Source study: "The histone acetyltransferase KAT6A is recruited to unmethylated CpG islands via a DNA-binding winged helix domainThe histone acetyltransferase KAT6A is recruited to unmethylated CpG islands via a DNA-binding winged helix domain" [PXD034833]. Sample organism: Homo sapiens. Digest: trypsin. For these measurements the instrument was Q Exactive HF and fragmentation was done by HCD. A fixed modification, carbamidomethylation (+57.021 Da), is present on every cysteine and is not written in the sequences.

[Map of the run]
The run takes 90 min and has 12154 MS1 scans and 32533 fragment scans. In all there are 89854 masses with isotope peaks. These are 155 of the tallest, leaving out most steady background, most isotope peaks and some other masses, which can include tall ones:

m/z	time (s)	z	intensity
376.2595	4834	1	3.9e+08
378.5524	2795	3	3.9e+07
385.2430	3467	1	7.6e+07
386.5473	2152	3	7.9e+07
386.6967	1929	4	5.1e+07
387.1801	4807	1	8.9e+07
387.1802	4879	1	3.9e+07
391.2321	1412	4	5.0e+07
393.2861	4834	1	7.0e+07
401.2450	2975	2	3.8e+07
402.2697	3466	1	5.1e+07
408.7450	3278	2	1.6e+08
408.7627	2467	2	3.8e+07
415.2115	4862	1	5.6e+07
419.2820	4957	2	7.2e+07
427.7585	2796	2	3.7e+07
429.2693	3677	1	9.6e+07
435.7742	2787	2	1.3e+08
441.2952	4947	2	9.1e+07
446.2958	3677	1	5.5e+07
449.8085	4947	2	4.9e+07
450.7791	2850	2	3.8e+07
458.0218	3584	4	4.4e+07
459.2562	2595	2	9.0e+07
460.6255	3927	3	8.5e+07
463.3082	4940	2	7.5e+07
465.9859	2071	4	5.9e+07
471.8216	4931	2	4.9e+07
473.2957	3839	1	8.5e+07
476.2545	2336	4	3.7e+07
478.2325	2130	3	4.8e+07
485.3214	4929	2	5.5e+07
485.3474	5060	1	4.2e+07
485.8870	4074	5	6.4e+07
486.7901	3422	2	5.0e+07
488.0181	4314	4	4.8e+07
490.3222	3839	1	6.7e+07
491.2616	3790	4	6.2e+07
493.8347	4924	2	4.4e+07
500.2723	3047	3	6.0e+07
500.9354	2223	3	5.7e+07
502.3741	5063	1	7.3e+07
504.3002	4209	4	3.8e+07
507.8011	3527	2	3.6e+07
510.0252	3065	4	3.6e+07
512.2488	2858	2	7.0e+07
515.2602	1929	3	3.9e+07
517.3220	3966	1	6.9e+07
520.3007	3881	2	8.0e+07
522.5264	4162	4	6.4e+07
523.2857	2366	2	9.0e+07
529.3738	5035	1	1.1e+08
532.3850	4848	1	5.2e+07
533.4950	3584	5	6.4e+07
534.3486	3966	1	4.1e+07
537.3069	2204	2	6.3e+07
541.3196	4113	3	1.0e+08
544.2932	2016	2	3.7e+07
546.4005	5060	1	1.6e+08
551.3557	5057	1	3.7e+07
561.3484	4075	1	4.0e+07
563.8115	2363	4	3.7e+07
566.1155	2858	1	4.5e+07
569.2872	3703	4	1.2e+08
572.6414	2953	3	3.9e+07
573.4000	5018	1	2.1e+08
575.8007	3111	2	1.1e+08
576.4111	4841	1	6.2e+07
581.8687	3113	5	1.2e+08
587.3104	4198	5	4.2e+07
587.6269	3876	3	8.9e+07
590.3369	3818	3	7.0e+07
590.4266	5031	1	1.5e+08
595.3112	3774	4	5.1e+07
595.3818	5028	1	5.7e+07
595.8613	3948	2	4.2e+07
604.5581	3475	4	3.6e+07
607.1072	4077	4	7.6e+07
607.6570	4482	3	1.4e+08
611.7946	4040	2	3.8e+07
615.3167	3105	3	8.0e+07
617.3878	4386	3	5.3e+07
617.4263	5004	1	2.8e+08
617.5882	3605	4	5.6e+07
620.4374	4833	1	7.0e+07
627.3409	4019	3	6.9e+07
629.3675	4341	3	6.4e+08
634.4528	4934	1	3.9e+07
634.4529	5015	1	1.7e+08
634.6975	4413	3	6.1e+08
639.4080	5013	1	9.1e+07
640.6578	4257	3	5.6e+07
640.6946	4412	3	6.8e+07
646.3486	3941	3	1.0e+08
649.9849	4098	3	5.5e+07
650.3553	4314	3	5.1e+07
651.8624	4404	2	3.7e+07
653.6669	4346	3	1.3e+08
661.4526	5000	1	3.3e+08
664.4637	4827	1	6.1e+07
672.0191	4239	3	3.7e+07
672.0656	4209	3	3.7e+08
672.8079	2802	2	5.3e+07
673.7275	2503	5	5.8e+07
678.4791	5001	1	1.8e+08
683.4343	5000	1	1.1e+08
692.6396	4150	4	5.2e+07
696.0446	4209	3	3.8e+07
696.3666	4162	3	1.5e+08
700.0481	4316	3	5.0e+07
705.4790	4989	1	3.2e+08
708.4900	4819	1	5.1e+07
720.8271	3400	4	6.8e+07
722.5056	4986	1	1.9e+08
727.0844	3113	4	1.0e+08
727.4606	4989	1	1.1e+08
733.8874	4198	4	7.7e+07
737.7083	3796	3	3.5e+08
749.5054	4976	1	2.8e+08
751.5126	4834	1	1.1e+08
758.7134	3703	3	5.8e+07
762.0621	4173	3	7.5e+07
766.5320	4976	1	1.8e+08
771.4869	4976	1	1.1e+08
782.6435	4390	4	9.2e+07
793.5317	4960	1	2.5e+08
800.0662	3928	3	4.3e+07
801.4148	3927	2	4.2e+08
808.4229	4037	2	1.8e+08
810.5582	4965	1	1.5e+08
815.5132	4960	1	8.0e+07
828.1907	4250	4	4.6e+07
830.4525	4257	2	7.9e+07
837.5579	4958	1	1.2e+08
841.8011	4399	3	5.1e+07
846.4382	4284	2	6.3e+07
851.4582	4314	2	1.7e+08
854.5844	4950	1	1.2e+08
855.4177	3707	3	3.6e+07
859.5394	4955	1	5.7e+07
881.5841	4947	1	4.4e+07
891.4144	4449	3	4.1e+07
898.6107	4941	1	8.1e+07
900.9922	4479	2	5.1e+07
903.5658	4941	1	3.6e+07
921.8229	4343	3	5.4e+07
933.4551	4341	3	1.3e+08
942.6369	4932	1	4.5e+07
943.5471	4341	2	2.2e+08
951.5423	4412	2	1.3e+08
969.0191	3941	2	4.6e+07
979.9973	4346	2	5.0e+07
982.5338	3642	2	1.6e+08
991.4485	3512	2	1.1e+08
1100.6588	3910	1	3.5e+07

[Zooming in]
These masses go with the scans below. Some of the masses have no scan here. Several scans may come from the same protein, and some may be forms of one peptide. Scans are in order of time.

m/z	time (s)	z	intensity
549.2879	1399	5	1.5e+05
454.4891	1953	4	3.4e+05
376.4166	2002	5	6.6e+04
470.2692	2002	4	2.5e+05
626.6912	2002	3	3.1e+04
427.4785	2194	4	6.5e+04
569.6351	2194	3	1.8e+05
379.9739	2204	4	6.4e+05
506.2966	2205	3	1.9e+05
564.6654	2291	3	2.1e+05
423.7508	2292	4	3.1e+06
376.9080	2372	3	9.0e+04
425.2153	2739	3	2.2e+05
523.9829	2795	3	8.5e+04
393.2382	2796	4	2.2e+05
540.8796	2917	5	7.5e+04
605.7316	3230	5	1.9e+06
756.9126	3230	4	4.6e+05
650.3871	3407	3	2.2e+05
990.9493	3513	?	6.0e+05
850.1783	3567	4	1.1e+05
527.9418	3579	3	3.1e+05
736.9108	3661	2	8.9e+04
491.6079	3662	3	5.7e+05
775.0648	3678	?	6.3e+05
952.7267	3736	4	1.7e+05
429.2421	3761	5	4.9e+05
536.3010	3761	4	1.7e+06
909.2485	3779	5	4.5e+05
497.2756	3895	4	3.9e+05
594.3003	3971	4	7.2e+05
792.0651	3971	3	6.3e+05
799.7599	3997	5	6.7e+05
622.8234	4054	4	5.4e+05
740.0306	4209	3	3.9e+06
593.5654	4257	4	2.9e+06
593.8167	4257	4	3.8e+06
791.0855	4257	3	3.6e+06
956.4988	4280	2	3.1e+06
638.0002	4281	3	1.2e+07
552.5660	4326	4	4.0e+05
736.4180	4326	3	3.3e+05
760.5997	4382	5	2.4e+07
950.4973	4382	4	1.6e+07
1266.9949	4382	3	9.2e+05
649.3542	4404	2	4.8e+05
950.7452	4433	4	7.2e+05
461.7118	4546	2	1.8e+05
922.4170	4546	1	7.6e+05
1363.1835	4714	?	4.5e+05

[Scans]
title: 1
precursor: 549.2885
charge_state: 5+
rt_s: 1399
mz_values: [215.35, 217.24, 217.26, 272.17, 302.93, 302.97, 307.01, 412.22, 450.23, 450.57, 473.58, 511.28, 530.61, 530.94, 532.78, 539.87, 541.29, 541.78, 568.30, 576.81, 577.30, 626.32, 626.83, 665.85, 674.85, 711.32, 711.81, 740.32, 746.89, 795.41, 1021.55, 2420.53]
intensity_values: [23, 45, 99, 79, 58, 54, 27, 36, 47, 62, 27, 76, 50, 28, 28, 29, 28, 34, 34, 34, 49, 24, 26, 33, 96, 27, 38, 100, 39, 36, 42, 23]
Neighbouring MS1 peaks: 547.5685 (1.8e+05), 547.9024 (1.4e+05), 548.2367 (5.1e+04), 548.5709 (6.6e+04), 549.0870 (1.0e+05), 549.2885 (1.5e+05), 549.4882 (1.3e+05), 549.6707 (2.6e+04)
Ranked matches:
- KNQKPSQVNGAPGSPTEPAGQKQHQK with an M+1 precursor: 80%
- KNQKPSQVN(deam)GAPGSPTEPAGQKQHQK: 5%
Fragment assignments (first sequence): {"412.22": "y3+", "450.23": "y12+++", "450.57": "y12+++ isotope", "511.28": "y9++", "530.61": "y15+++", "532.78": "b10-NH3++", "541.29": "b10++", "568.30": "b11-NH3++", "576.81": "b11++", "626.32": "y11++", "665.85": "y12-H2O++", "674.85": "y12++", "746.89": "y14++", "795.41": "y15++", "1021.55": "y9+"}

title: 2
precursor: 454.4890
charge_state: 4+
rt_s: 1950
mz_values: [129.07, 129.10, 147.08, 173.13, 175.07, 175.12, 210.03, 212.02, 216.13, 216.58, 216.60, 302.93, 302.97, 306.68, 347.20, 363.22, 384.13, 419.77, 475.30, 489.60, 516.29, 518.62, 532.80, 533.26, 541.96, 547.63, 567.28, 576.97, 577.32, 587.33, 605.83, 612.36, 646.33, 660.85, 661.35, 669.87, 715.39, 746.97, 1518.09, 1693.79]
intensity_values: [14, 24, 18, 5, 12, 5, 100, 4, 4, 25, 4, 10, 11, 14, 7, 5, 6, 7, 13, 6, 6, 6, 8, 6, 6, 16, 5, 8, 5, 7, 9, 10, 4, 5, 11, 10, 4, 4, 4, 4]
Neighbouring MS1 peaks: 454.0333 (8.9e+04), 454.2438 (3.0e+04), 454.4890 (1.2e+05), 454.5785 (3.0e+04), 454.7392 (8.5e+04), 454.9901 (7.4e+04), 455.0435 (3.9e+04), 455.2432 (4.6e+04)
Ranked matches:
- SSSSKQEQDLLHKTAR: 99%
Fragment assignments: {"147.08": "a2+", "175.07": "b2+", "175.12": "y1+", "306.68": "y5++", "347.20": "y3+", "363.22": "y6++", "419.77": "y7++", "475.30": "y4+", "489.60": "y12+++", "518.62": "y13+++", "532.80": "y9-NH3++", "547.63": "y14+++", "605.83": "y10++", "612.36": "y5+", "660.85": "y11-H2O++", "661.35": "y11-NH3++", "669.87": "y11++"}

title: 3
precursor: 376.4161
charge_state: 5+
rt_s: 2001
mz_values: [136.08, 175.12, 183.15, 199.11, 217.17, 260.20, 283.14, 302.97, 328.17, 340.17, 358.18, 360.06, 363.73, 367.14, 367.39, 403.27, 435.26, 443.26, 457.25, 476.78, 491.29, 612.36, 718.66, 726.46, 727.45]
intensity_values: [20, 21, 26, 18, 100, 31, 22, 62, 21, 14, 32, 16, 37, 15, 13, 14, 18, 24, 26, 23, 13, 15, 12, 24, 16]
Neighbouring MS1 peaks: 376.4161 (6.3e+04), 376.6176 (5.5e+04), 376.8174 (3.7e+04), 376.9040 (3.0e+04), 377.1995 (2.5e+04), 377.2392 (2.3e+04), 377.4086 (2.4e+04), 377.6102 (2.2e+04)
Ranked matches:
- RNSVTPLASPEPTKKPR: 90%
Fragment assignments: {"175.12": "y1+", "328.17": "b6++", "340.17": "b3-H2O+", "358.18": "b3+", "363.73": "y6++", "457.25": "b4+", "476.78": "y8++", "612.36": "y11++", "726.46": "y6+"}

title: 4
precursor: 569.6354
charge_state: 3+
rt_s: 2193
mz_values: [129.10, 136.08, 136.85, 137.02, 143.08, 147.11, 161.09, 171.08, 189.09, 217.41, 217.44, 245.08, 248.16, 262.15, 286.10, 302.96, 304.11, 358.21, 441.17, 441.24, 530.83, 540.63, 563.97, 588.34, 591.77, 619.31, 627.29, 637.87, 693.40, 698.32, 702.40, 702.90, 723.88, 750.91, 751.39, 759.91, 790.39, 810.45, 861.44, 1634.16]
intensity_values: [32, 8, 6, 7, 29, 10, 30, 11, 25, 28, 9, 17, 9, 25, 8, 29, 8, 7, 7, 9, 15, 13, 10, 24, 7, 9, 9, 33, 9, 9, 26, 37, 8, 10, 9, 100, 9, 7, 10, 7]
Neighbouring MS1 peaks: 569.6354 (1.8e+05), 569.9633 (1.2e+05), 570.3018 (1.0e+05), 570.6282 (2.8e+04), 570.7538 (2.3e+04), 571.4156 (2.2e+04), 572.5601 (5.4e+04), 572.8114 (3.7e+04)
Ranked matches:
- STDEVDSKRLTVQTK: 99%
Fragment assignments: {"129.10": "y1-H2O+", "147.11": "y1+", "161.09": "a2+", "171.08": "b2-H2O+", "189.09": "b2+", "245.08": "internal-DE", "248.16": "y2+", "286.10": "b3-H2O+", "304.11": "b3+", "358.21": "y3-H2O+", "530.83": "y9++", "540.63": "y14+++", "588.34": "y10++", "637.87": "y11++", "702.40": "y12++", "702.90": "y12++ isotope", "750.91": "y13-H2O++", "751.39": "y13-NH3++", "759.91": "y13++"}

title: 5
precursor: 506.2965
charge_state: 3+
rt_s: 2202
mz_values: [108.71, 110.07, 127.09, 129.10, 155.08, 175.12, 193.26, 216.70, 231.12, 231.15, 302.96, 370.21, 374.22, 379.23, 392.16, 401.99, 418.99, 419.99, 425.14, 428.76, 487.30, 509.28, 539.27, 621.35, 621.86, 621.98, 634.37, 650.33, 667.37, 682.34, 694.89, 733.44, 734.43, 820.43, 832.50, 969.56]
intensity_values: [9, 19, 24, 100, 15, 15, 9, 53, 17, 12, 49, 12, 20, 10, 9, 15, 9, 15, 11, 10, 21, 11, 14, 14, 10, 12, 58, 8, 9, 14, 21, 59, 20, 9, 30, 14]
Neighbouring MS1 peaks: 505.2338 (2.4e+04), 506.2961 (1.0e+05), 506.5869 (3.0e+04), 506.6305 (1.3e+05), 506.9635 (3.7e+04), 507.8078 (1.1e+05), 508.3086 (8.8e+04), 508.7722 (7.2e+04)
Ranked matches:
- KFSGKHVVFIAQR: 99%
Fragment assignments: {"110.07": "immonium H", "175.12": "y1+", "374.22": "y3+", "487.30": "y4+", "621.35": "y11++", "634.37": "y5+", "667.37": "b6-H2O+", "694.89": "y12++", "733.44": "y6+", "832.50": "y7+", "969.56": "y8+"}

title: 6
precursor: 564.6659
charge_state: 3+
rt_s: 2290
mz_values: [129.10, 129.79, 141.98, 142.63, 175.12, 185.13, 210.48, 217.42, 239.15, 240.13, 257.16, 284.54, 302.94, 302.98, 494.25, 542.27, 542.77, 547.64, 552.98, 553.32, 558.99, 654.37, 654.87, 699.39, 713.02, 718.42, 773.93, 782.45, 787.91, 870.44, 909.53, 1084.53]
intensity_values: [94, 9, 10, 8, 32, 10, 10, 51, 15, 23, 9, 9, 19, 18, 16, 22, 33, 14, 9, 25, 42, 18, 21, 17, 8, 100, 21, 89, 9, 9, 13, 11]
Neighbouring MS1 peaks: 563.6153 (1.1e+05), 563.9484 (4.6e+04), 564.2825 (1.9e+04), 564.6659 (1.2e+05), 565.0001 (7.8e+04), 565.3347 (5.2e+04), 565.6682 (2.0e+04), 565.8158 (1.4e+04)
Ranked matches:
- KQKQNRPIPQWIR: 99%
Fragment assignments: {"175.12": "y1+", "239.15": "b2-H2O+", "240.13": "b2-NH3+", "257.16": "b2+", "558.99": "p-NH3+++", "654.37": "y10++", "654.87": "y10++ isotope", "699.39": "y5+", "718.42": "y11++", "773.93": "y12-NH3++", "782.45": "y12++", "909.53": "y7+"}

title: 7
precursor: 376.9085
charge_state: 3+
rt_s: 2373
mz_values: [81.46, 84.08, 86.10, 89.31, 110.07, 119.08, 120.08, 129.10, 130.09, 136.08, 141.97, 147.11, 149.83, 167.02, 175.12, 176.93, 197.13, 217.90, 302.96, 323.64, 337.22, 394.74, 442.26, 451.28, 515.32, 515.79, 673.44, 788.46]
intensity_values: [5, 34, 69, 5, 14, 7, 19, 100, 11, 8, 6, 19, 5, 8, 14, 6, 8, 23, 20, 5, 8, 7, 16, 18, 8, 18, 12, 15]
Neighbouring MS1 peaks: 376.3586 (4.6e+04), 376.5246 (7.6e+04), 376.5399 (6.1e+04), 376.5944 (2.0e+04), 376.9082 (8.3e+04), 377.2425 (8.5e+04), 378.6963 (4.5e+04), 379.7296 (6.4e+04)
Ranked matches:
- VKLDGSRLIK: 99%
Fragment assignments: {"84.08": "immonium K-NH3", "86.10": "immonium L/I", "129.10": "y1-H2O+", "130.09": "y1-NH3+", "147.11": "y1+", "337.22": "y6++", "394.74": "y7++", "451.28": "y8++", "515.32": "y9++", "673.44": "y6+", "788.46": "y7+"}

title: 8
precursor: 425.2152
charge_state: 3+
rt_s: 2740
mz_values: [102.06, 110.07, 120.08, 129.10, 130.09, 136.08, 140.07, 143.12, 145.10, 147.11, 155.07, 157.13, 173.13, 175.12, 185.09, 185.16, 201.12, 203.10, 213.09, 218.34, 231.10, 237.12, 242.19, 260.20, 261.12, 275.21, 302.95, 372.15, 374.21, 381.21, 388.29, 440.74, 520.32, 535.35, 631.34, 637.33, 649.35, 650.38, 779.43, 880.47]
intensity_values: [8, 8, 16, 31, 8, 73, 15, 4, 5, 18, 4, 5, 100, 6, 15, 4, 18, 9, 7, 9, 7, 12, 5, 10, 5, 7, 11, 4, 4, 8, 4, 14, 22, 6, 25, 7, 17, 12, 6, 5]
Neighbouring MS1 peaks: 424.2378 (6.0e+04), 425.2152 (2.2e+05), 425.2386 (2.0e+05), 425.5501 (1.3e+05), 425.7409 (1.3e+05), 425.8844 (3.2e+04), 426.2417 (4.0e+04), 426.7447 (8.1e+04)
Ranked matches:
- ETYTEDFIKK: 99%
Fragment assignments: {"102.06": "a1+", "120.08": "immonium F", "129.10": "y1-H2O+", "130.09": "y1-NH3+", "136.08": "immonium Y", "147.11": "y1+", "203.10": "a2+", "213.09": "b2-H2O+", "231.10": "b2+", "275.21": "y2+", "381.21": "y6-H2O++", "388.29": "y3+", "440.74": "y7++", "535.35": "y4+", "650.38": "y5+", "779.43": "y6+", "880.47": "y7+"}

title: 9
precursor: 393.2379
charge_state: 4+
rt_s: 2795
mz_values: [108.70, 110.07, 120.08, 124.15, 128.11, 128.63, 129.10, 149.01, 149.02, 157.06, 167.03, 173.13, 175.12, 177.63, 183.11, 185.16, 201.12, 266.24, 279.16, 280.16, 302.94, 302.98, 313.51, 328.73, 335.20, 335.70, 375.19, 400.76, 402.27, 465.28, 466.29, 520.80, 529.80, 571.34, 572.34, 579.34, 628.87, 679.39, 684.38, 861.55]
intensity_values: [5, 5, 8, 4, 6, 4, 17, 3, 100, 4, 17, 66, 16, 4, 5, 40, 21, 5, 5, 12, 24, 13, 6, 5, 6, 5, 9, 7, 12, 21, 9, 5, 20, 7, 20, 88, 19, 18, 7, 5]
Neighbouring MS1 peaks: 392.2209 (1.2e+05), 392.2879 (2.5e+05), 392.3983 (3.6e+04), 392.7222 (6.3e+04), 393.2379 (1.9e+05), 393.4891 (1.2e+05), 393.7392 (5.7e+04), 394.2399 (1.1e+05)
Ranked matches:
- LVTVVEEKELVRR: 99%
Fragment assignments: {"175.12": "y1+", "185.16": "a2+", "400.76": "y6++", "465.28": "y7++", "520.80": "y8-H2O++", "529.80": "y8++", "579.34": "y9++", "628.87": "y10++", "679.39": "y11++"}

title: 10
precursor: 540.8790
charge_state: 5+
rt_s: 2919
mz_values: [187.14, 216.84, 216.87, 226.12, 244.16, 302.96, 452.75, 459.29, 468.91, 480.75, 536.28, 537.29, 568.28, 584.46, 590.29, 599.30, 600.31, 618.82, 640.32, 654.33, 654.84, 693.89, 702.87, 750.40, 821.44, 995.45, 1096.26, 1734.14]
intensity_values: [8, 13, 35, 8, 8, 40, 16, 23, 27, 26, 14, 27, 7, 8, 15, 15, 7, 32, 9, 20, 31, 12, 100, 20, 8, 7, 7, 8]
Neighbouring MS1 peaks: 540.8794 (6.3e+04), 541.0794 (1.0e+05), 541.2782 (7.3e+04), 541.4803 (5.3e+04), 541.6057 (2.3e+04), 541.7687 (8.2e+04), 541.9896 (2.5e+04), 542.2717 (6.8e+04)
Ranked matches:
- QKNDEKTPQGAVPAYLLDREGQSR: 90%
Fragment assignments: {"226.12": "internal-PQ", "468.91": "y12+++", "480.75": "y8++", "537.29": "y9++", "590.29": "b11-H2O++", "599.30": "b11++", "618.82": "y10++", "640.32": "b12-NH3++", "654.33": "y11++", "654.84": "y11++ isotope", "702.87": "y12++"}

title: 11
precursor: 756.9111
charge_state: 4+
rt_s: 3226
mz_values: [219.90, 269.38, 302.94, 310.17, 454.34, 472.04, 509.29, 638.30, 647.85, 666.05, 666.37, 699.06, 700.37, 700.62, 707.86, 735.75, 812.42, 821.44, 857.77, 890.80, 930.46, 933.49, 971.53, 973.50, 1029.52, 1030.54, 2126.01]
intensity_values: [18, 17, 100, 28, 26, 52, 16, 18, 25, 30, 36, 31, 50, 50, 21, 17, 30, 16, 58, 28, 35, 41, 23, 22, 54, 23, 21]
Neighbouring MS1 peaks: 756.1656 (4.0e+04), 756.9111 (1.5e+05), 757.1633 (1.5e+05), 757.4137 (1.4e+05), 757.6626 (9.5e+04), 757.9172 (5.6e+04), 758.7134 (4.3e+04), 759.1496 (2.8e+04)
Ranked matches:
- LIKVHLDKAQQNNVEHKVETFSGVYK: 90%
Fragment assignments: {"310.17": "y2+", "454.34": "b4+", "647.85": "y11++", "666.05": "b17+++", "699.06": "b18+++", "700.37": "y6+", "857.77": "y22+++", "890.80": "y23+++", "930.46": "y8+", "933.49": "y24+++", "1029.52": "y9+"}

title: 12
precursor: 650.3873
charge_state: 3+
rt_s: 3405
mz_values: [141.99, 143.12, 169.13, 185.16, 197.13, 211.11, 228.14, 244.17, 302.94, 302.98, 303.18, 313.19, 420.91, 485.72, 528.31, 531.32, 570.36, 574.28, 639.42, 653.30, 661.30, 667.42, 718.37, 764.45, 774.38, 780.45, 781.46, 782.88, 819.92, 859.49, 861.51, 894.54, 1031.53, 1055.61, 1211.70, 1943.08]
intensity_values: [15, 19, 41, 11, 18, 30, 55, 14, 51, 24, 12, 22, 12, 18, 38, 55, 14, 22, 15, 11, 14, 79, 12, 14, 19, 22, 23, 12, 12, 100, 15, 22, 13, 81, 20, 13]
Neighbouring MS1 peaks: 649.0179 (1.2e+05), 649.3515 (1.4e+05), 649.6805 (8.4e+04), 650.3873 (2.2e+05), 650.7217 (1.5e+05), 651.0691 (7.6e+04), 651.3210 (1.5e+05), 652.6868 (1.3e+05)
Ranked matches:
- VQPSKVVGVPVGSALPSTVK: 90%
Fragment assignments: {"169.13": "internal-VP-CO", "197.13": "internal-VP", "211.11": "b2-NH3+", "228.14": "b2+", "313.19": "internal-PSK", "528.31": "y11++", "531.32": "y5+", "859.49": "y9+", "861.51": "y18++", "894.54": "b9+", "1055.61": "y11+", "1211.70": "y13+"}

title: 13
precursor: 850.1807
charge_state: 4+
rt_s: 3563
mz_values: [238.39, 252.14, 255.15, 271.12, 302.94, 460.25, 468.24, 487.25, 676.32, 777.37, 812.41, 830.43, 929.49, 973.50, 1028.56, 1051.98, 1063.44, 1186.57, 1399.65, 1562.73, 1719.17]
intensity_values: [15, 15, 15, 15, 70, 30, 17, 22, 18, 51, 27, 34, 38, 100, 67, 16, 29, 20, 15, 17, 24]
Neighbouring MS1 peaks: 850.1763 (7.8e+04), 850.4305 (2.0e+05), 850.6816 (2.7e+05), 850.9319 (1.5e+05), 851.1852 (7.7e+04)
Ranked matches:
- SSVKTPETVVPTAPELQASASTDQPVTSEPTSR: 90%
Fragment assignments: {"460.25": "y4+", "468.24": "internal-PELQ", "487.25": "y9++", "676.32": "y6+", "777.37": "y7+", "812.41": "b8-H2O+", "830.43": "b8+", "929.49": "b9+", "973.50": "y9+", "1028.56": "b10+", "1562.73": "y15+"}

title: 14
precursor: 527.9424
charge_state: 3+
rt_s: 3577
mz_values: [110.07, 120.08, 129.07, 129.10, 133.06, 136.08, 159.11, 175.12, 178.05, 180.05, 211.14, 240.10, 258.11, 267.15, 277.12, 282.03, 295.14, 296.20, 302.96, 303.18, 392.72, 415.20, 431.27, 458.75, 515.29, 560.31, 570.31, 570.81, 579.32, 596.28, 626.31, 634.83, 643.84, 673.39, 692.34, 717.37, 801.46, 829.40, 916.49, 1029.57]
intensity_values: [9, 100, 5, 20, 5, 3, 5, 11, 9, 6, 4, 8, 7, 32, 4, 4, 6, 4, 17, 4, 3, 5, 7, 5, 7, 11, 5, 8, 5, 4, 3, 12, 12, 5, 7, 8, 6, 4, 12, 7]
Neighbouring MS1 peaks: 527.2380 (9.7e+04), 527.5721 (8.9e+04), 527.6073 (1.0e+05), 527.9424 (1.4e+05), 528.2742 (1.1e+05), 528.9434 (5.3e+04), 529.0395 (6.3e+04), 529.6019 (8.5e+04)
Ranked matches:
- FFEQLDQIEKQR with an M+1 precursor: 90%
Fragment assignments: {"120.08": "immonium F", "175.12": "y1+", "240.10": "internal-EQ-H2O", "258.11": "internal-EQ", "267.15": "a2+", "277.12": "internal-FE", "295.14": "b2+", "303.18": "y2+", "431.27": "y3+", "458.75": "y7++", "515.29": "y8++", "560.31": "y4+", "570.31": "y9-H2O++", "570.81": "y9-NH3++", "579.32": "y9++", "634.83": "y10-H2O++", "643.84": "y10++", "673.39": "y5+", "717.37": "y11++", "801.46": "y6+", "916.49": "y7+", "1029.57": "y8+"}

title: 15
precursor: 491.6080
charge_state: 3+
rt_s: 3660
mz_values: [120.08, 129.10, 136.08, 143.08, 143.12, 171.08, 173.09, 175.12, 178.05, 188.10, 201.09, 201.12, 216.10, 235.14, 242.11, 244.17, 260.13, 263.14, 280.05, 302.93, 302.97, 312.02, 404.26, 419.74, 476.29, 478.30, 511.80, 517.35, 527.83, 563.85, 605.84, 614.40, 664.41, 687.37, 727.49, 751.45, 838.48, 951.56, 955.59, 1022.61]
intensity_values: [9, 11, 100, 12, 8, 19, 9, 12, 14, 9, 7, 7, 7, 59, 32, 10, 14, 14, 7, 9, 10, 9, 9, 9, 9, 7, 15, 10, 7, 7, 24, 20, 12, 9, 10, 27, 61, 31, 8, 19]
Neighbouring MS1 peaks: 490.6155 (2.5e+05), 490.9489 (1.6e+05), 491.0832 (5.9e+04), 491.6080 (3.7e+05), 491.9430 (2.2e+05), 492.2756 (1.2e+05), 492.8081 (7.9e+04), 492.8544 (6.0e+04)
Ranked matches:
- VYSTALSSFLTKR: 99%
Fragment assignments: {"120.08": "immonium F", "136.08": "immonium Y", "173.09": "internal-TA", "175.12": "y1+", "201.12": "internal-LS", "235.14": "a2+", "242.11": "internal-STA-H2O", "260.13": "internal-STA", "263.14": "b2+", "404.26": "y3+", "419.74": "y7++", "476.29": "y8++", "511.80": "y9++", "517.35": "y4+", "605.84": "y11++", "664.41": "y5+", "687.37": "y12++", "751.45": "y6+", "838.48": "y7+", "951.56": "y8+", "1022.61": "y9+"}

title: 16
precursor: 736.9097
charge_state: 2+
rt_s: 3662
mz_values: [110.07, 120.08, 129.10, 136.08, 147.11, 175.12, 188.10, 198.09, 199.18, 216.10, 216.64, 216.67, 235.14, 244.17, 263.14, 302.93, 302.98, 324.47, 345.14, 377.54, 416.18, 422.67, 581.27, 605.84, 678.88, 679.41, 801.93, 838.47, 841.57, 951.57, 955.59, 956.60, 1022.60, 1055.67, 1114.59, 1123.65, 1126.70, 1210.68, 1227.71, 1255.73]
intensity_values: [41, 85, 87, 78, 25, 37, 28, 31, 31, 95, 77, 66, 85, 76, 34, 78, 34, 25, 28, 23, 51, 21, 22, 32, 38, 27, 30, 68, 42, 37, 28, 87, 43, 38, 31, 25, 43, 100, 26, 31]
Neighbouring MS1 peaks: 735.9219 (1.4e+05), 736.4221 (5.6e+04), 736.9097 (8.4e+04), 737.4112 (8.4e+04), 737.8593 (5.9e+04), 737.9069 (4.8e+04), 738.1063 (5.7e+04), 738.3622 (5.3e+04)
Same neutral mass as scan 15, at another charge and at about the same time. The peaks in common include that scan's b2+, y1+, y7+, y8+, y9+ and y11++.
Ranked matches:
- VYSTALSSFLTKR: 99%
Fragment assignments: {"120.08": "immonium F", "136.08": "immonium Y", "175.12": "y1+", "235.14": "a2+", "263.14": "b2+", "605.84": "y11++", "838.47": "y7+", "951.57": "y8+", "1022.60": "y9+", "1123.65": "y10+", "1210.68": "y11+"}

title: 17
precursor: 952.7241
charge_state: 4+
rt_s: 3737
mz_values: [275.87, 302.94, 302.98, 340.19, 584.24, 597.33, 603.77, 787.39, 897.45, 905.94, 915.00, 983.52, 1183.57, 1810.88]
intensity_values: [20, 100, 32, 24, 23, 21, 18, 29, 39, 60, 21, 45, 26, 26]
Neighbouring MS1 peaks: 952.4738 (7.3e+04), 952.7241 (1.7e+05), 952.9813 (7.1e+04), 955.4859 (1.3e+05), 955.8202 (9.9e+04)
Ranked matches:
- TN(deam)MSSVKNPESTVPIAPELPPSTSTEQPVTPEPTSR with an M+1 precursor: 25%
- TNMSSVKN(deam)PESTVPIAPELPPSTSTEQPVTPEPTSR with an M+1 precursor: 20%
- TNMSSVKNPESTVPIAPELPPSTSTEQPVTPEPTSR with an M+2 precursor: 15%
Fragment assignments (first sequence): {"340.19": "internal-PEL", "787.39": "y7+", "905.94": "y17++", "983.52": "y9+", "1810.88": "y17+"}

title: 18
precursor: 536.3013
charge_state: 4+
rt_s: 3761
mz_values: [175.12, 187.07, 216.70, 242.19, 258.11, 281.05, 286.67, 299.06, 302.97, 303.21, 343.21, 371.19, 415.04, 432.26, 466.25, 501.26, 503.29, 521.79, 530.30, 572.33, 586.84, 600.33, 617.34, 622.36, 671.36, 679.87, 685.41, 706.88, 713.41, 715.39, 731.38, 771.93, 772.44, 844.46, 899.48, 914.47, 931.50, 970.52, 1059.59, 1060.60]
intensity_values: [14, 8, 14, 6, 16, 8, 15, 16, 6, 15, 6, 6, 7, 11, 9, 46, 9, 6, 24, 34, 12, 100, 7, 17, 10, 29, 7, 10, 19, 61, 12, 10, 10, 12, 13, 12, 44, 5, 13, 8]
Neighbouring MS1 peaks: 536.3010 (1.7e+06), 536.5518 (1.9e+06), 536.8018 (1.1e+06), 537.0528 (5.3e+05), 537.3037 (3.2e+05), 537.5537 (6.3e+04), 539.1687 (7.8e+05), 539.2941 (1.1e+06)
Ranked matches:
- VRMNVLADALKSINNAEKR: 99%
Fragment assignments: {"175.12": "y1+", "187.07": "internal-AD", "242.19": "internal-LK", "258.11": "internal-ADA", "303.21": "y2+", "371.19": "internal-LADA", "432.26": "y3+", "466.25": "y8++", "501.26": "b4+", "503.29": "y4+", "521.79": "y9-NH3++", "530.30": "y9++", "572.33": "a5+", "586.84": "y10++", "600.33": "b5+", "617.34": "y5+", "622.36": "y11++", "671.36": "y12-NH3++", "679.87": "y12++", "706.88": "y13-NH3++", "713.41": "b6+", "715.39": "y13++", "731.38": "y6+", "771.93": "y14++", "844.46": "y7+", "899.48": "b8+", "914.47": "y8-NH3+", "931.50": "y8+", "970.52": "b9+", "1059.59": "y9+"}

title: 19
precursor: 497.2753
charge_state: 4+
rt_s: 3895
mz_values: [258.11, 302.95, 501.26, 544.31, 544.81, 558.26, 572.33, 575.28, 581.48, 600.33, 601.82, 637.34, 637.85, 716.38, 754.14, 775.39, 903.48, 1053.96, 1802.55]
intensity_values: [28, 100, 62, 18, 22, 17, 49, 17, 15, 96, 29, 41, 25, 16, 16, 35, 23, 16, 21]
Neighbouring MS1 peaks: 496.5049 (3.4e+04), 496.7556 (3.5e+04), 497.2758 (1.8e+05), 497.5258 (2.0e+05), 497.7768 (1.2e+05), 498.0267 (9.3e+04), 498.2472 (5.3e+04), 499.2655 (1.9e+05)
Against scan 18, the neutral mass is about 156.10 Da lighter. Recurring here: that scan's b4+ and b5+. Shifted by that mass, divided by the ion's charge: that scan's y6+ to 575.28 (y5+ here), y8+ to 775.39 (y7+ here), y9+ to 903.48 (y8+ here), y11++ to 544.31 (y10++ here), y12++ to 601.82 (y11++ here).
Ranked matches:
- VRMNVLADALKSINNAEK: 90%
Fragment assignments: {"258.11": "internal-ADA", "501.26": "b4+", "544.31": "y10++", "558.26": "y5-NH3+", "572.33": "a5+", "575.28": "y5+", "600.33": "b5+", "601.82": "y11++", "637.34": "y12++", "775.39": "y7+", "903.48": "y8+"}

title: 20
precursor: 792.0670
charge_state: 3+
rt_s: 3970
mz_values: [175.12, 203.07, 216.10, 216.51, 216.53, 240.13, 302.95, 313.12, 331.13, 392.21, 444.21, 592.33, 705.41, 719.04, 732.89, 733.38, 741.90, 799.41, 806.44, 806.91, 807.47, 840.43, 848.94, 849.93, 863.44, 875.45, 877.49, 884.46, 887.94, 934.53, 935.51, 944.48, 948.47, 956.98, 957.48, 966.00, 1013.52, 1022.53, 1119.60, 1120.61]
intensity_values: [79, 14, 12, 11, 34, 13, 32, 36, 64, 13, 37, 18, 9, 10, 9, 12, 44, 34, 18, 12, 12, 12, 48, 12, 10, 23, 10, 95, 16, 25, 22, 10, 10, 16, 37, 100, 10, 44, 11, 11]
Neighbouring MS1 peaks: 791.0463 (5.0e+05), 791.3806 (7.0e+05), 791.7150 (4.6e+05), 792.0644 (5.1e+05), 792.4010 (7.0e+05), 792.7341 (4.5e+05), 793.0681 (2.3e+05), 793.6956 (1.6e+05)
Ranked matches:
- DSQLYAVDYETLTRPFSGRR: 90%
Fragment assignments: {"175.12": "y1+", "203.07": "b2+", "216.10": "internal-SQ", "313.12": "b3-H2O+", "331.13": "b3+", "444.21": "b4+", "732.89": "y12-H2O++", "733.38": "y12-NH3++", "741.90": "y12++", "799.41": "y13++", "840.43": "y14-NH3++", "848.94": "y14++", "875.45": "y15-H2O++", "884.46": "y15++", "956.98": "y16-H2O++", "957.48": "y16-NH3++", "966.00": "y16++", "1022.53": "y17++"}

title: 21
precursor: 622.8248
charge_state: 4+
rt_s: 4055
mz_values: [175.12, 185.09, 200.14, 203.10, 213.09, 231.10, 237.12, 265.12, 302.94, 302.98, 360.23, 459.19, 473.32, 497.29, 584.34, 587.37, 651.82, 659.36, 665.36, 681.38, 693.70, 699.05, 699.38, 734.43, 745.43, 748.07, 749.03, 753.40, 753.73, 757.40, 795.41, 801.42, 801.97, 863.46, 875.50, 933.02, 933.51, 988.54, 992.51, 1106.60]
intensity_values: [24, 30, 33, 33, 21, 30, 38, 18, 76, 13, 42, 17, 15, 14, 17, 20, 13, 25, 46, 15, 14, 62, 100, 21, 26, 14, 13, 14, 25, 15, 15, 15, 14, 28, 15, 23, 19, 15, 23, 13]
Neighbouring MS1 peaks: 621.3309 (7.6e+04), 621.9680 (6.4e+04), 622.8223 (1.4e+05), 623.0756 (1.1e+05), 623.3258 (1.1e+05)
Ranked matches:
- ETYTEDFIKKQIEEFNIGKR: 99%
Fragment assignments: {"175.12": "y1+", "203.10": "a2+", "213.09": "b2-H2O+", "231.10": "b2+", "237.12": "internal-TY-CO", "265.12": "internal-TY", "360.23": "y3+", "473.32": "y4+", "497.29": "y12+++", "587.37": "y5+", "665.36": "y16+++", "681.38": "y11++", "699.05": "y17+++", "699.38": "y17+++ isotope", "734.43": "y6+", "745.43": "y12++", "753.40": "y18+++", "753.73": "y18+++ isotope", "801.97": "y13++", "863.46": "y7+", "875.50": "y14++", "933.02": "y15++", "988.54": "y16-H2O++", "992.51": "y8+"}

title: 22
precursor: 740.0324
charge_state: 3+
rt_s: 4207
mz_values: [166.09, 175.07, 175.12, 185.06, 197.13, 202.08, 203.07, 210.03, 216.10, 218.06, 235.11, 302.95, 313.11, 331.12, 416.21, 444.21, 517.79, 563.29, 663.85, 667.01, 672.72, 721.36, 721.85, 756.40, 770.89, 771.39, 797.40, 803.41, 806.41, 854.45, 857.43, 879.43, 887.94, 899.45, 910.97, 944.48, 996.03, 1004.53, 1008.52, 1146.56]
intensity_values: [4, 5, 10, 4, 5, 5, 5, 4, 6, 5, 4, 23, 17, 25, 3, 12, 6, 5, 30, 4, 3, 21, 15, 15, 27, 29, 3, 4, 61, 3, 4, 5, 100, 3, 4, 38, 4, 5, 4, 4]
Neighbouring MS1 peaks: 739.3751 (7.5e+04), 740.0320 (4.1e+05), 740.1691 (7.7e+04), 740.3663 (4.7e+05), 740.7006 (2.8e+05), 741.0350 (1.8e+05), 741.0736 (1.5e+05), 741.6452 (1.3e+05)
Compared with scan 20, the neutral mass is about 156.10 Da lighter. The peaks in common include that scan's b2+, b3+, b4+ and y1+. Shifted by that mass, divided by the ion's charge: scan 20's y12++ to 663.85 (y11++ here), y13++ to 721.36 (y12++ here), y14++ to 770.89 (y13++ here), y15++ to 806.41 (y14++ here), y16++ to 887.94 (y15++ here).
Ranked matches:
- DSQLYAVDYETLTRPFSGR: 99%
Fragment assignments: {"175.07": "a2+", "175.12": "y1+", "185.06": "b2-H2O+", "203.07": "b2+", "216.10": "internal-SQ", "235.11": "internal-YA", "313.11": "b3-H2O+", "331.12": "b3+", "416.21": "a4+", "444.21": "b4+", "517.79": "y9++", "563.29": "y5+", "663.85": "y11++", "721.36": "y12++", "770.89": "y13++", "771.39": "y13++ isotope", "797.40": "y14-H2O++", "806.41": "y14++", "879.43": "y15-NH3++", "887.94": "y15++", "944.48": "y16++", "1008.52": "y17++"}

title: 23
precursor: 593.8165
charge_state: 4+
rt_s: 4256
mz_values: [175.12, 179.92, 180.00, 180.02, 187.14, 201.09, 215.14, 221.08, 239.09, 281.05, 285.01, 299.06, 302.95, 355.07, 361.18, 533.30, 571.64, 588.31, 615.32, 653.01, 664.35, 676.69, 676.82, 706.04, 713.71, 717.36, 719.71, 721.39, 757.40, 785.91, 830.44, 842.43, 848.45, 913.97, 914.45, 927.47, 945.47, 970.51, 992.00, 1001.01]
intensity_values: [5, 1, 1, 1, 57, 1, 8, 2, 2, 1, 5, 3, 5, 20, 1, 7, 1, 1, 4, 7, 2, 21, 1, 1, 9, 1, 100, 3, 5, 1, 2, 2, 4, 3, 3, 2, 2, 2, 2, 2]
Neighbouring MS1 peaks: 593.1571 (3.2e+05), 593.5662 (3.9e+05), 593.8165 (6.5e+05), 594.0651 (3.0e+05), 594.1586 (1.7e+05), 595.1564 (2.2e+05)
Ranked matches:
- TIEALMDRGAIVRDLENLGER with an M+1 precursor: 99%
Fragment assignments: {"175.12": "y1+", "187.14": "a2+", "201.09": "internal-EA", "215.14": "b2+", "361.18": "y3+", "533.30": "y14+++", "571.64": "y15+++", "588.31": "y5+", "615.32": "y16+++", "653.01": "y17+++", "676.69": "y18+++", "717.36": "y6+", "719.71": "y19+++", "721.39": "y13++", "757.40": "y20+++", "830.44": "y7+", "848.45": "y15-NH3++", "913.97": "y16-NH3++", "945.47": "y8+", "970.51": "y17-NH3++"}

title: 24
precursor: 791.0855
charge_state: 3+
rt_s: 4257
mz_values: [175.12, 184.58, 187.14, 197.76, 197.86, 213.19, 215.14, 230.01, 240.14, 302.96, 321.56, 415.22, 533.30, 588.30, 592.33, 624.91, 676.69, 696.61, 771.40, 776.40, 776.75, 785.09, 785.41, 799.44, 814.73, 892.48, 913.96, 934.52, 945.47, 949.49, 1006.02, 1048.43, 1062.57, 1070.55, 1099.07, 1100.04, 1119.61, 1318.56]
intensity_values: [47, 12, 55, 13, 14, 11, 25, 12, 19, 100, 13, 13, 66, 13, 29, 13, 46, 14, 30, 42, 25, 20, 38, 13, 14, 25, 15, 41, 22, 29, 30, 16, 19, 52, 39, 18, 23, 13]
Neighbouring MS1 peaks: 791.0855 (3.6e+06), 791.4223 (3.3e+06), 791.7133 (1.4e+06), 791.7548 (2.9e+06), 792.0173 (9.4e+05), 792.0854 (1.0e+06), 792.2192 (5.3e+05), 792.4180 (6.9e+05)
Ranked matches:
- TIEALMDRGAIVRDLENLGER: 90%
Fragment assignments: {"175.12": "y1+", "187.14": "a2+", "215.14": "b2+", "415.22": "b4+", "588.30": "y5+", "676.69": "y18+++", "771.40": "b14++", "785.09": "p-H2O+++", "785.41": "p-NH3+++", "799.44": "y14++", "892.48": "b16++", "913.96": "y16-NH3++", "945.47": "y8+", "949.49": "b17++", "1006.02": "b18++", "1070.55": "y19-NH3++", "1099.07": "b20++"}

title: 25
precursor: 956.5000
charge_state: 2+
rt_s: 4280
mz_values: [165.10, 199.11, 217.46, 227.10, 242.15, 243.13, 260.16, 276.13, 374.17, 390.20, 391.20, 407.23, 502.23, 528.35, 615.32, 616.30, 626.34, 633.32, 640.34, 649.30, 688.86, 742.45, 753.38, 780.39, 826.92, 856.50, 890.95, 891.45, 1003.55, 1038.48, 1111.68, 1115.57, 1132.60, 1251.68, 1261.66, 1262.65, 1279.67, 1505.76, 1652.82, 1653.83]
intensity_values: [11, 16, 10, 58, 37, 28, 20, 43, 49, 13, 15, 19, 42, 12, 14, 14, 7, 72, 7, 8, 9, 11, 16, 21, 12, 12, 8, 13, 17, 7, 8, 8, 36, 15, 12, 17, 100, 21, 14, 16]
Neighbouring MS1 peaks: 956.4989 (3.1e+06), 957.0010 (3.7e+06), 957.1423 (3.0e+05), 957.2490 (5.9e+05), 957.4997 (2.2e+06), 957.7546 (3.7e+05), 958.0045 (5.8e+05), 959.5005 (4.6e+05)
Ranked matches:
- KLTGKDVNFEFPEFQL: 99%
Fragment assignments: {"199.11": "internal-PE-CO", "227.10": "internal-PE", "242.15": "y2-H2O+", "243.13": "y2-NH3+", "260.16": "y2+", "276.13": "internal-FQ", "374.17": "internal-EFP", "390.20": "y3-NH3+", "407.23": "y3+", "502.23": "internal-PEFQ", "528.35": "b5+", "615.32": "y5-H2O+", "616.30": "y5-NH3+", "633.32": "y5+", "640.34": "b11++", "688.86": "b12++", "742.45": "b7+", "753.38": "b13++", "780.39": "y6+", "826.92": "b14++", "856.50": "b8+", "890.95": "b15++", "891.45": "b15++ isotope", "1003.55": "b9+", "1038.48": "y8-H2O+", "1115.57": "b10-NH3+", "1132.60": "b10+", "1251.68": "a11+", "1261.66": "b11-H2O+", "1262.65": "b11-NH3+", "1279.67": "b11+", "1505.76": "b13+", "1652.82": "b14+", "1653.83": "b14+ isotope"}

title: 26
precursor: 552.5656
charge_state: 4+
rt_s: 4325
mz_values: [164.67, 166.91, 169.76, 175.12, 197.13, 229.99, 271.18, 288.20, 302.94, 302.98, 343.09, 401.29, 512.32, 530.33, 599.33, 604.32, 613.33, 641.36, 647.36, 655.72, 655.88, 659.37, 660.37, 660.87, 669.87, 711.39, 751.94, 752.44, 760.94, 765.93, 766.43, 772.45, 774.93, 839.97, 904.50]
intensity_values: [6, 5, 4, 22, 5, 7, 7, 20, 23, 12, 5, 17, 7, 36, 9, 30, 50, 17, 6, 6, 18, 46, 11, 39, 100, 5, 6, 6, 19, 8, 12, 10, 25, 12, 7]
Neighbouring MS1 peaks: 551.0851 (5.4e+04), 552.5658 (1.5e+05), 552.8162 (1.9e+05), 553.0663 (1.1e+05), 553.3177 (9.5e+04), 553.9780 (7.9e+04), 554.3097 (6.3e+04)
Ranked matches:
- EIELLRREGELPLEELLR: 99%
Fragment assignments: {"175.12": "y1+", "271.18": "y2-NH3+", "288.20": "y2+", "401.29": "y3+", "512.32": "y4-H2O+", "530.33": "y4+", "604.32": "b10-H2O++", "613.33": "b10++", "641.36": "y5-H2O+", "655.72": "y16+++", "659.37": "y5+", "660.87": "b11-H2O++", "669.87": "b11++", "765.93": "b13-H2O++", "766.43": "b13-NH3++", "772.45": "y6+", "774.93": "b13++"}

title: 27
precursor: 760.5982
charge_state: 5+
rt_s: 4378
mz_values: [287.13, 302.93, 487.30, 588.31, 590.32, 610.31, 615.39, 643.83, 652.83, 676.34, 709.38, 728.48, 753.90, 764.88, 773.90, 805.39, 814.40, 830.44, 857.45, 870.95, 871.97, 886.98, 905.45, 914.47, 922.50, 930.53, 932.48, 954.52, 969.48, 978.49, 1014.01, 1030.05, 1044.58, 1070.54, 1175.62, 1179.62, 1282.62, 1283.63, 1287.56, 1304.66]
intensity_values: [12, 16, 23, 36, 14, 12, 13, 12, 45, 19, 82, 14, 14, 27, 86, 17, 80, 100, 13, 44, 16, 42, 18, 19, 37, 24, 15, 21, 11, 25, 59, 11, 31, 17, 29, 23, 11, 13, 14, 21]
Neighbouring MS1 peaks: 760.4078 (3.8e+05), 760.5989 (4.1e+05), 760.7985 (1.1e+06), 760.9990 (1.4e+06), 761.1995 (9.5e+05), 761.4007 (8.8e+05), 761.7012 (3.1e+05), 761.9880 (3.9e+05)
Ranked matches:
- IVKPNGEKPDEFESGISQALLELEMNSDLKAQLR: 90%
Fragment assignments: {"287.13": "internal-SQA", "487.30": "y4+", "588.31": "y10++", "615.39": "y5+", "643.83": "y11-H2O++", "652.83": "y11++", "676.34": "b19+++", "709.38": "y12++", "728.48": "y6+", "764.88": "y13-H2O++", "773.90": "y13++", "805.39": "b15-H2O++", "814.40": "b15++", "830.44": "y14++", "870.95": "b16++", "886.98": "y15++", "905.45": "b17-H2O++", "914.47": "b17++", "922.50": "y16++", "930.53": "y8+", "969.48": "b18-H2O++", "978.49": "b18++", "1014.01": "b19++", "1030.05": "y18++", "1044.58": "y9+", "1070.54": "b20++", "1175.62": "y10+", "1304.66": "y11+"}

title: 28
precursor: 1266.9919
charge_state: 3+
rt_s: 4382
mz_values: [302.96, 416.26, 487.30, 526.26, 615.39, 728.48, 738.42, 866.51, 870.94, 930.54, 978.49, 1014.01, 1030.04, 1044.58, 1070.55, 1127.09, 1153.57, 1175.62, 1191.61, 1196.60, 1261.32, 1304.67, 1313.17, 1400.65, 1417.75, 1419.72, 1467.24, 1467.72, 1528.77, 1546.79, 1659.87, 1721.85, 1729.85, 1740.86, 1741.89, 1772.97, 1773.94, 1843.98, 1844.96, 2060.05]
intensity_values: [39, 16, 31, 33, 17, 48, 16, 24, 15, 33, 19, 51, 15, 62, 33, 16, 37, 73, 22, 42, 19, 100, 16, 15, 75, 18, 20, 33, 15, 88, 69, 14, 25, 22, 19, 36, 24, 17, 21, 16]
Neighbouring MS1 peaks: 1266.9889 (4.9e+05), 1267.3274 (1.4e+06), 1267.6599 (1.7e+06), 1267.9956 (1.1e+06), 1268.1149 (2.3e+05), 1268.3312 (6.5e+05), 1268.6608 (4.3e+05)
Same neutral mass as scan 27, in a different charge state and at about the same time. Shared peaks include that scan's y4+, y5+, y6+, y8+, y9+, y10+, y11+ and y18++.
Ranked matches:
- IVKPNGEKPDEFESGISQALLELEMNSDLKAQLR: 99%
Fragment assignments: {"416.26": "y3+", "487.30": "y4+", "526.26": "internal-PNGEK", "615.39": "y5+", "728.48": "y6+", "738.42": "b7+", "866.51": "b8+", "870.94": "b16++", "930.54": "y8+", "978.49": "b18++", "1014.01": "b19++", "1030.04": "y18++", "1044.58": "y9+", "1070.55": "b20++", "1127.09": "b21++", "1153.57": "y31+++", "1175.62": "y10+", "1191.61": "b22++", "1261.32": "p-NH3+++", "1304.67": "y11+", "1417.75": "y12+", "1467.24": "y26++", "1528.77": "y13-H2O+", "1546.79": "y13+", "1659.87": "y14+", "1729.85": "y31++", "1740.86": "b16+", "1772.97": "y15+", "1843.98": "y16+"}

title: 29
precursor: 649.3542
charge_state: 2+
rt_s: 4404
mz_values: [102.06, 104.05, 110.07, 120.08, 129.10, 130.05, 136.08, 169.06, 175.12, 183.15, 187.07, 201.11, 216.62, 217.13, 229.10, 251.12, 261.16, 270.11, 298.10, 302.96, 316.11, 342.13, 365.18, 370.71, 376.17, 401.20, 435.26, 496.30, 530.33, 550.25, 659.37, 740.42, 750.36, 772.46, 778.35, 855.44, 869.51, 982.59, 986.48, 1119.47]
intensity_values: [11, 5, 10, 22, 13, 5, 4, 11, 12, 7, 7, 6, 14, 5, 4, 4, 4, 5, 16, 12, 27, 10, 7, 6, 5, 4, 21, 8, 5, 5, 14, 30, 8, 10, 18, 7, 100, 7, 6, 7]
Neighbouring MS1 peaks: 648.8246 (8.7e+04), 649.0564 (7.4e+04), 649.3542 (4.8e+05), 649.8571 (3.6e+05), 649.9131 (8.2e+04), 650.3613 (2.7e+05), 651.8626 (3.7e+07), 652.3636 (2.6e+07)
Relative to scan 26, this peptide measures about 909.54 Da lighter. Recurring here: that scan's y1+, y4+, y5+ and y6+.
Ranked matches:
- EGELPLEELLR: 99%
Fragment assignments: {"102.06": "a1+", "169.06": "b2-H2O+", "175.12": "y1+", "187.07": "b2+", "298.10": "b3-H2O+", "316.11": "b3+", "435.26": "y7++", "530.33": "y4+", "659.37": "y5+", "750.36": "b7-H2O+", "772.46": "y6+", "869.51": "y7+", "982.59": "y8+"}

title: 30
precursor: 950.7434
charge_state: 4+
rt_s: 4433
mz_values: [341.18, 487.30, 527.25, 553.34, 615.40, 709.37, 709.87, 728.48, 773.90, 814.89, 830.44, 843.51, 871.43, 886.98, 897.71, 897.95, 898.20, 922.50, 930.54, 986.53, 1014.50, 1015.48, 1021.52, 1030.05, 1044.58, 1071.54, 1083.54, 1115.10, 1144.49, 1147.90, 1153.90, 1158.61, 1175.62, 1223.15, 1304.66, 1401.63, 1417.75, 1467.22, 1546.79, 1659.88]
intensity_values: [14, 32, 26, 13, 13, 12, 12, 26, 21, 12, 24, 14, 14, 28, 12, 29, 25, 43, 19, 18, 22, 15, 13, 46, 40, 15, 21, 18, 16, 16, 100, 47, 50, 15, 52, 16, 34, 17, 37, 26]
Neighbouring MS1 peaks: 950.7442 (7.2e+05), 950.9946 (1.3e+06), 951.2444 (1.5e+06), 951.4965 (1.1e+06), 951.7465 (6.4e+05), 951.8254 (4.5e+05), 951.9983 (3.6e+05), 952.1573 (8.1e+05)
Relative to scan 27, this peptide measures about 0.99 Da heavier. The peaks in common include scan 27's y10+, y11+, y12++, y13++, y14++, y15++, y16++ and y18++. Moved by the same mass, divided by the ion's charge: scan 27's b15++ to 814.89, b16++ to 871.43, b19++ to 1014.50.
Ranked matches:
- IVKPN(deam)GEKPDEFESGISQALLELEMNSDLKAQLR: 75%
Fragment assignments: {"341.18": "internal-KPN(deam)", "487.30": "y4+", "527.25": "internal-PN(deam)GEK", "553.34": "b5+", "615.40": "y5+", "709.37": "y12++", "709.87": "y12++ isotope", "728.48": "y6+", "773.90": "y13++", "814.89": "b15++", "830.44": "y14++", "843.51": "y7+", "871.43": "b16++", "886.98": "y15++", "897.71": "y32++++", "897.95": "y32++++ isotope", "898.20": "y32++++ 2nd isotope", "922.50": "y16++", "930.54": "y8+", "986.53": "y17++", "1014.50": "b19++", "1030.05": "y18++", "1044.58": "y9+", "1115.10": "y20++", "1153.90": "y31+++", "1158.61": "y21++", "1175.62": "y10+", "1223.15": "y22++", "1304.66": "y11+", "1417.75": "y12+", "1467.22": "y26++", "1546.79": "y13+", "1659.88": "y14+"}

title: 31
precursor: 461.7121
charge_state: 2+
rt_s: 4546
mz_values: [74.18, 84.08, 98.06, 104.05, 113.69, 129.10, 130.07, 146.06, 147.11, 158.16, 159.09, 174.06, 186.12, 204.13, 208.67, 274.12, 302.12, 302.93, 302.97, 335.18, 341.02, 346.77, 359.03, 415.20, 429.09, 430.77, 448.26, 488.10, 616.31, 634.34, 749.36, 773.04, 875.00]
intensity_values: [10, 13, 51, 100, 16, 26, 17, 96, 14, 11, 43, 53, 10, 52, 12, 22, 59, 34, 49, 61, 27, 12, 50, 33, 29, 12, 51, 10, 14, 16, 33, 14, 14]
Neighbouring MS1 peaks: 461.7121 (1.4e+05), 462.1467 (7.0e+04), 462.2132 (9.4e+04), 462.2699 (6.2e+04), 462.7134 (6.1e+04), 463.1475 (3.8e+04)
Ranked matches:
- (ac)-MDWLMGK: 99%
Fragment assignments: {"84.08": "immonium K-NH3", "104.05": "immonium M", "129.10": "y1-H2O+", "146.06": "a1+", "147.11": "y1+", "159.09": "immonium W", "174.06": "b1+", "186.12": "y2-H2O+", "204.13": "y2+", "335.18": "y3+", "415.20": "internal-DWL", "448.26": "y4+", "634.34": "y5+", "749.36": "y6+"}

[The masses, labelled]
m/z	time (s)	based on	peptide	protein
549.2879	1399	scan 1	KNQKPSQVNGAPGSPTEPAGQKQHQK with an M+1 precursor (uncertain)	MYBBP1A
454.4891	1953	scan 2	SSSSKQEQDLLHKTAR	MYBBP1A
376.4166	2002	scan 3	RNSVTPLASPEPTKKPR	PFKFB3
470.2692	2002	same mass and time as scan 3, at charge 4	RNSVTPLASPEPTKKPR	PFKFB3
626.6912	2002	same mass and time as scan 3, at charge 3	RNSVTPLASPEPTKKPR	PFKFB3
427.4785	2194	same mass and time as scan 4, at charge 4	STDEVDSKRLTVQTK	SPTBN1
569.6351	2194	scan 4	STDEVDSKRLTVQTK	SPTBN1
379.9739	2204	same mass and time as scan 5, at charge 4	KFSGKHVVFIAQR	RPS7
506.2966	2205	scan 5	KFSGKHVVFIAQR	RPS7
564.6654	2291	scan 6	KQKQNRPIPQWIR	RPL39P5 (or a close relative)
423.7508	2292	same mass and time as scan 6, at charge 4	KQKQNRPIPQWIR	RPL39P5 (or a close relative)
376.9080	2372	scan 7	VKLDGSRLIK	RPS7
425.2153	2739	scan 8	ETYTEDFIKK	MRPS9
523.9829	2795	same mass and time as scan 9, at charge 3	LVTVVEEKELVRR	SRCAP
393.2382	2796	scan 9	LVTVVEEKELVRR	SRCAP
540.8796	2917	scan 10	QKNDEKTPQGAVPAYLLDREGQSR	NSA2
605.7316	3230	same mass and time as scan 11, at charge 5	LIKVHLDKAQQNNVEHKVETFSGVYK	RPS7
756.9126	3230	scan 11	LIKVHLDKAQQNNVEHKVETFSGVYK	RPS7
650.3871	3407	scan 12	VQPSKVVGVPVGSALPSTVK	YEATS2
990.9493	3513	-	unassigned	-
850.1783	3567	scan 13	SSVKTPETVVPTAPELQASASTDQPVTSEPTSR	MDC1
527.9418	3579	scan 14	FFEQLDQIEKQR with an M+1 precursor	TAF4
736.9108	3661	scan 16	VYSTALSSFLTKR	MYBBP1A
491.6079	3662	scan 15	VYSTALSSFLTKR	MYBBP1A
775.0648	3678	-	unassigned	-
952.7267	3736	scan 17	TN(deam)MSSVKNPESTVPIAPELPPSTSTEQPVTPEPTSR with an M+1 precursor (only a guess)	MDC1, if the peptide is right
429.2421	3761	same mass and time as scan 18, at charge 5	VRMNVLADALKSINNAEKR	RPS15A
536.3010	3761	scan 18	VRMNVLADALKSINNAEKR	RPS15A
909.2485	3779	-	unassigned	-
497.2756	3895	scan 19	VRMNVLADALKSINNAEK	RPS15A
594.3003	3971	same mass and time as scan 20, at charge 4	DSQLYAVDYETLTRPFSGRR	MRPS34
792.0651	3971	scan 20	DSQLYAVDYETLTRPFSGRR	MRPS34
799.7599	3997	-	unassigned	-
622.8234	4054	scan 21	ETYTEDFIKKQIEEFNIGKR	MRPS9
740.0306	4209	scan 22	DSQLYAVDYETLTRPFSGR	MRPS34
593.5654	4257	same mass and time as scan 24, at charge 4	TIEALMDRGAIVRDLENLGER	MRPS6
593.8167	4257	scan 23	TIEALMDRGAIVRDLENLGER with an M+1 precursor	MRPS6
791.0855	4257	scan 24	TIEALMDRGAIVRDLENLGER	MRPS6
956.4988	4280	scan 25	KLTGKDVNFEFPEFQL	RPS7
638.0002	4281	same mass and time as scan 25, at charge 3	KLTGKDVNFEFPEFQL	RPS7
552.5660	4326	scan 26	EIELLRREGELPLEELLR	SRCAP
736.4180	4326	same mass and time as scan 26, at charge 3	EIELLRREGELPLEELLR	SRCAP
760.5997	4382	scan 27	IVKPNGEKPDEFESGISQALLELEMNSDLKAQLR	RPS7
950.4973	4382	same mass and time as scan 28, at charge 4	IVKPNGEKPDEFESGISQALLELEMNSDLKAQLR	RPS7
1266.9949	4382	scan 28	IVKPNGEKPDEFESGISQALLELEMNSDLKAQLR	RPS7
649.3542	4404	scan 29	EGELPLEELLR	SRCAP
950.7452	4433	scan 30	IVKPN(deam)GEKPDEFESGISQALLELEMNSDLKAQLR (uncertain)	RPS7, if the peptide is right
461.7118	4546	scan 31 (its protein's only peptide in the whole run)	(ac)-MDWLMGK	MOB2 (rests on one peptide)
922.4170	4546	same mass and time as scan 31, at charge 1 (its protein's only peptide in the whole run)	(ac)-MDWLMGK	MOB2 (rests on one peptide)
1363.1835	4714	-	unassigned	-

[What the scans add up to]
- Scans 1, 2, 15 and 16: 3 peptides of Myb-binding protein 1A (MYBBP1A, Q9BQG0). These scans cover residues 862-877, 977-989 and 1254-1279 of its 1328 residues.
- Scans 5, 7, 11, 25, 27 and 28: 5 peptides of Small ribosomal subunit protein eS7 (RPS7, P62081). These scans cover residues 8-41, 86-98 and 146-194 of its 194 residues. Scan 30 may belong here too.
- Scans 8 and 21: 2 peptides of Small ribosomal subunit protein uS9m (MRPS9, P82933). These scans cover residues 67-86 of its 396 residues.
- Scans 9, 26 and 29: 3 peptides of Helicase SRCAP (SRCAP, Q6ZRS2). These scans cover residues 320-337 and 2754-2766 of its 3230 residues.
- Scans 18 and 19: 2 peptides of Small ribosomal subunit protein uS8 (RPS15A, P62244). These scans cover residues 2-20 of its 130 residues.
- Scans 20 and 22: 2 peptides of Small ribosomal subunit protein mS34 (MRPS34, P82930). These scans cover residues 30-49 of its 218 residues.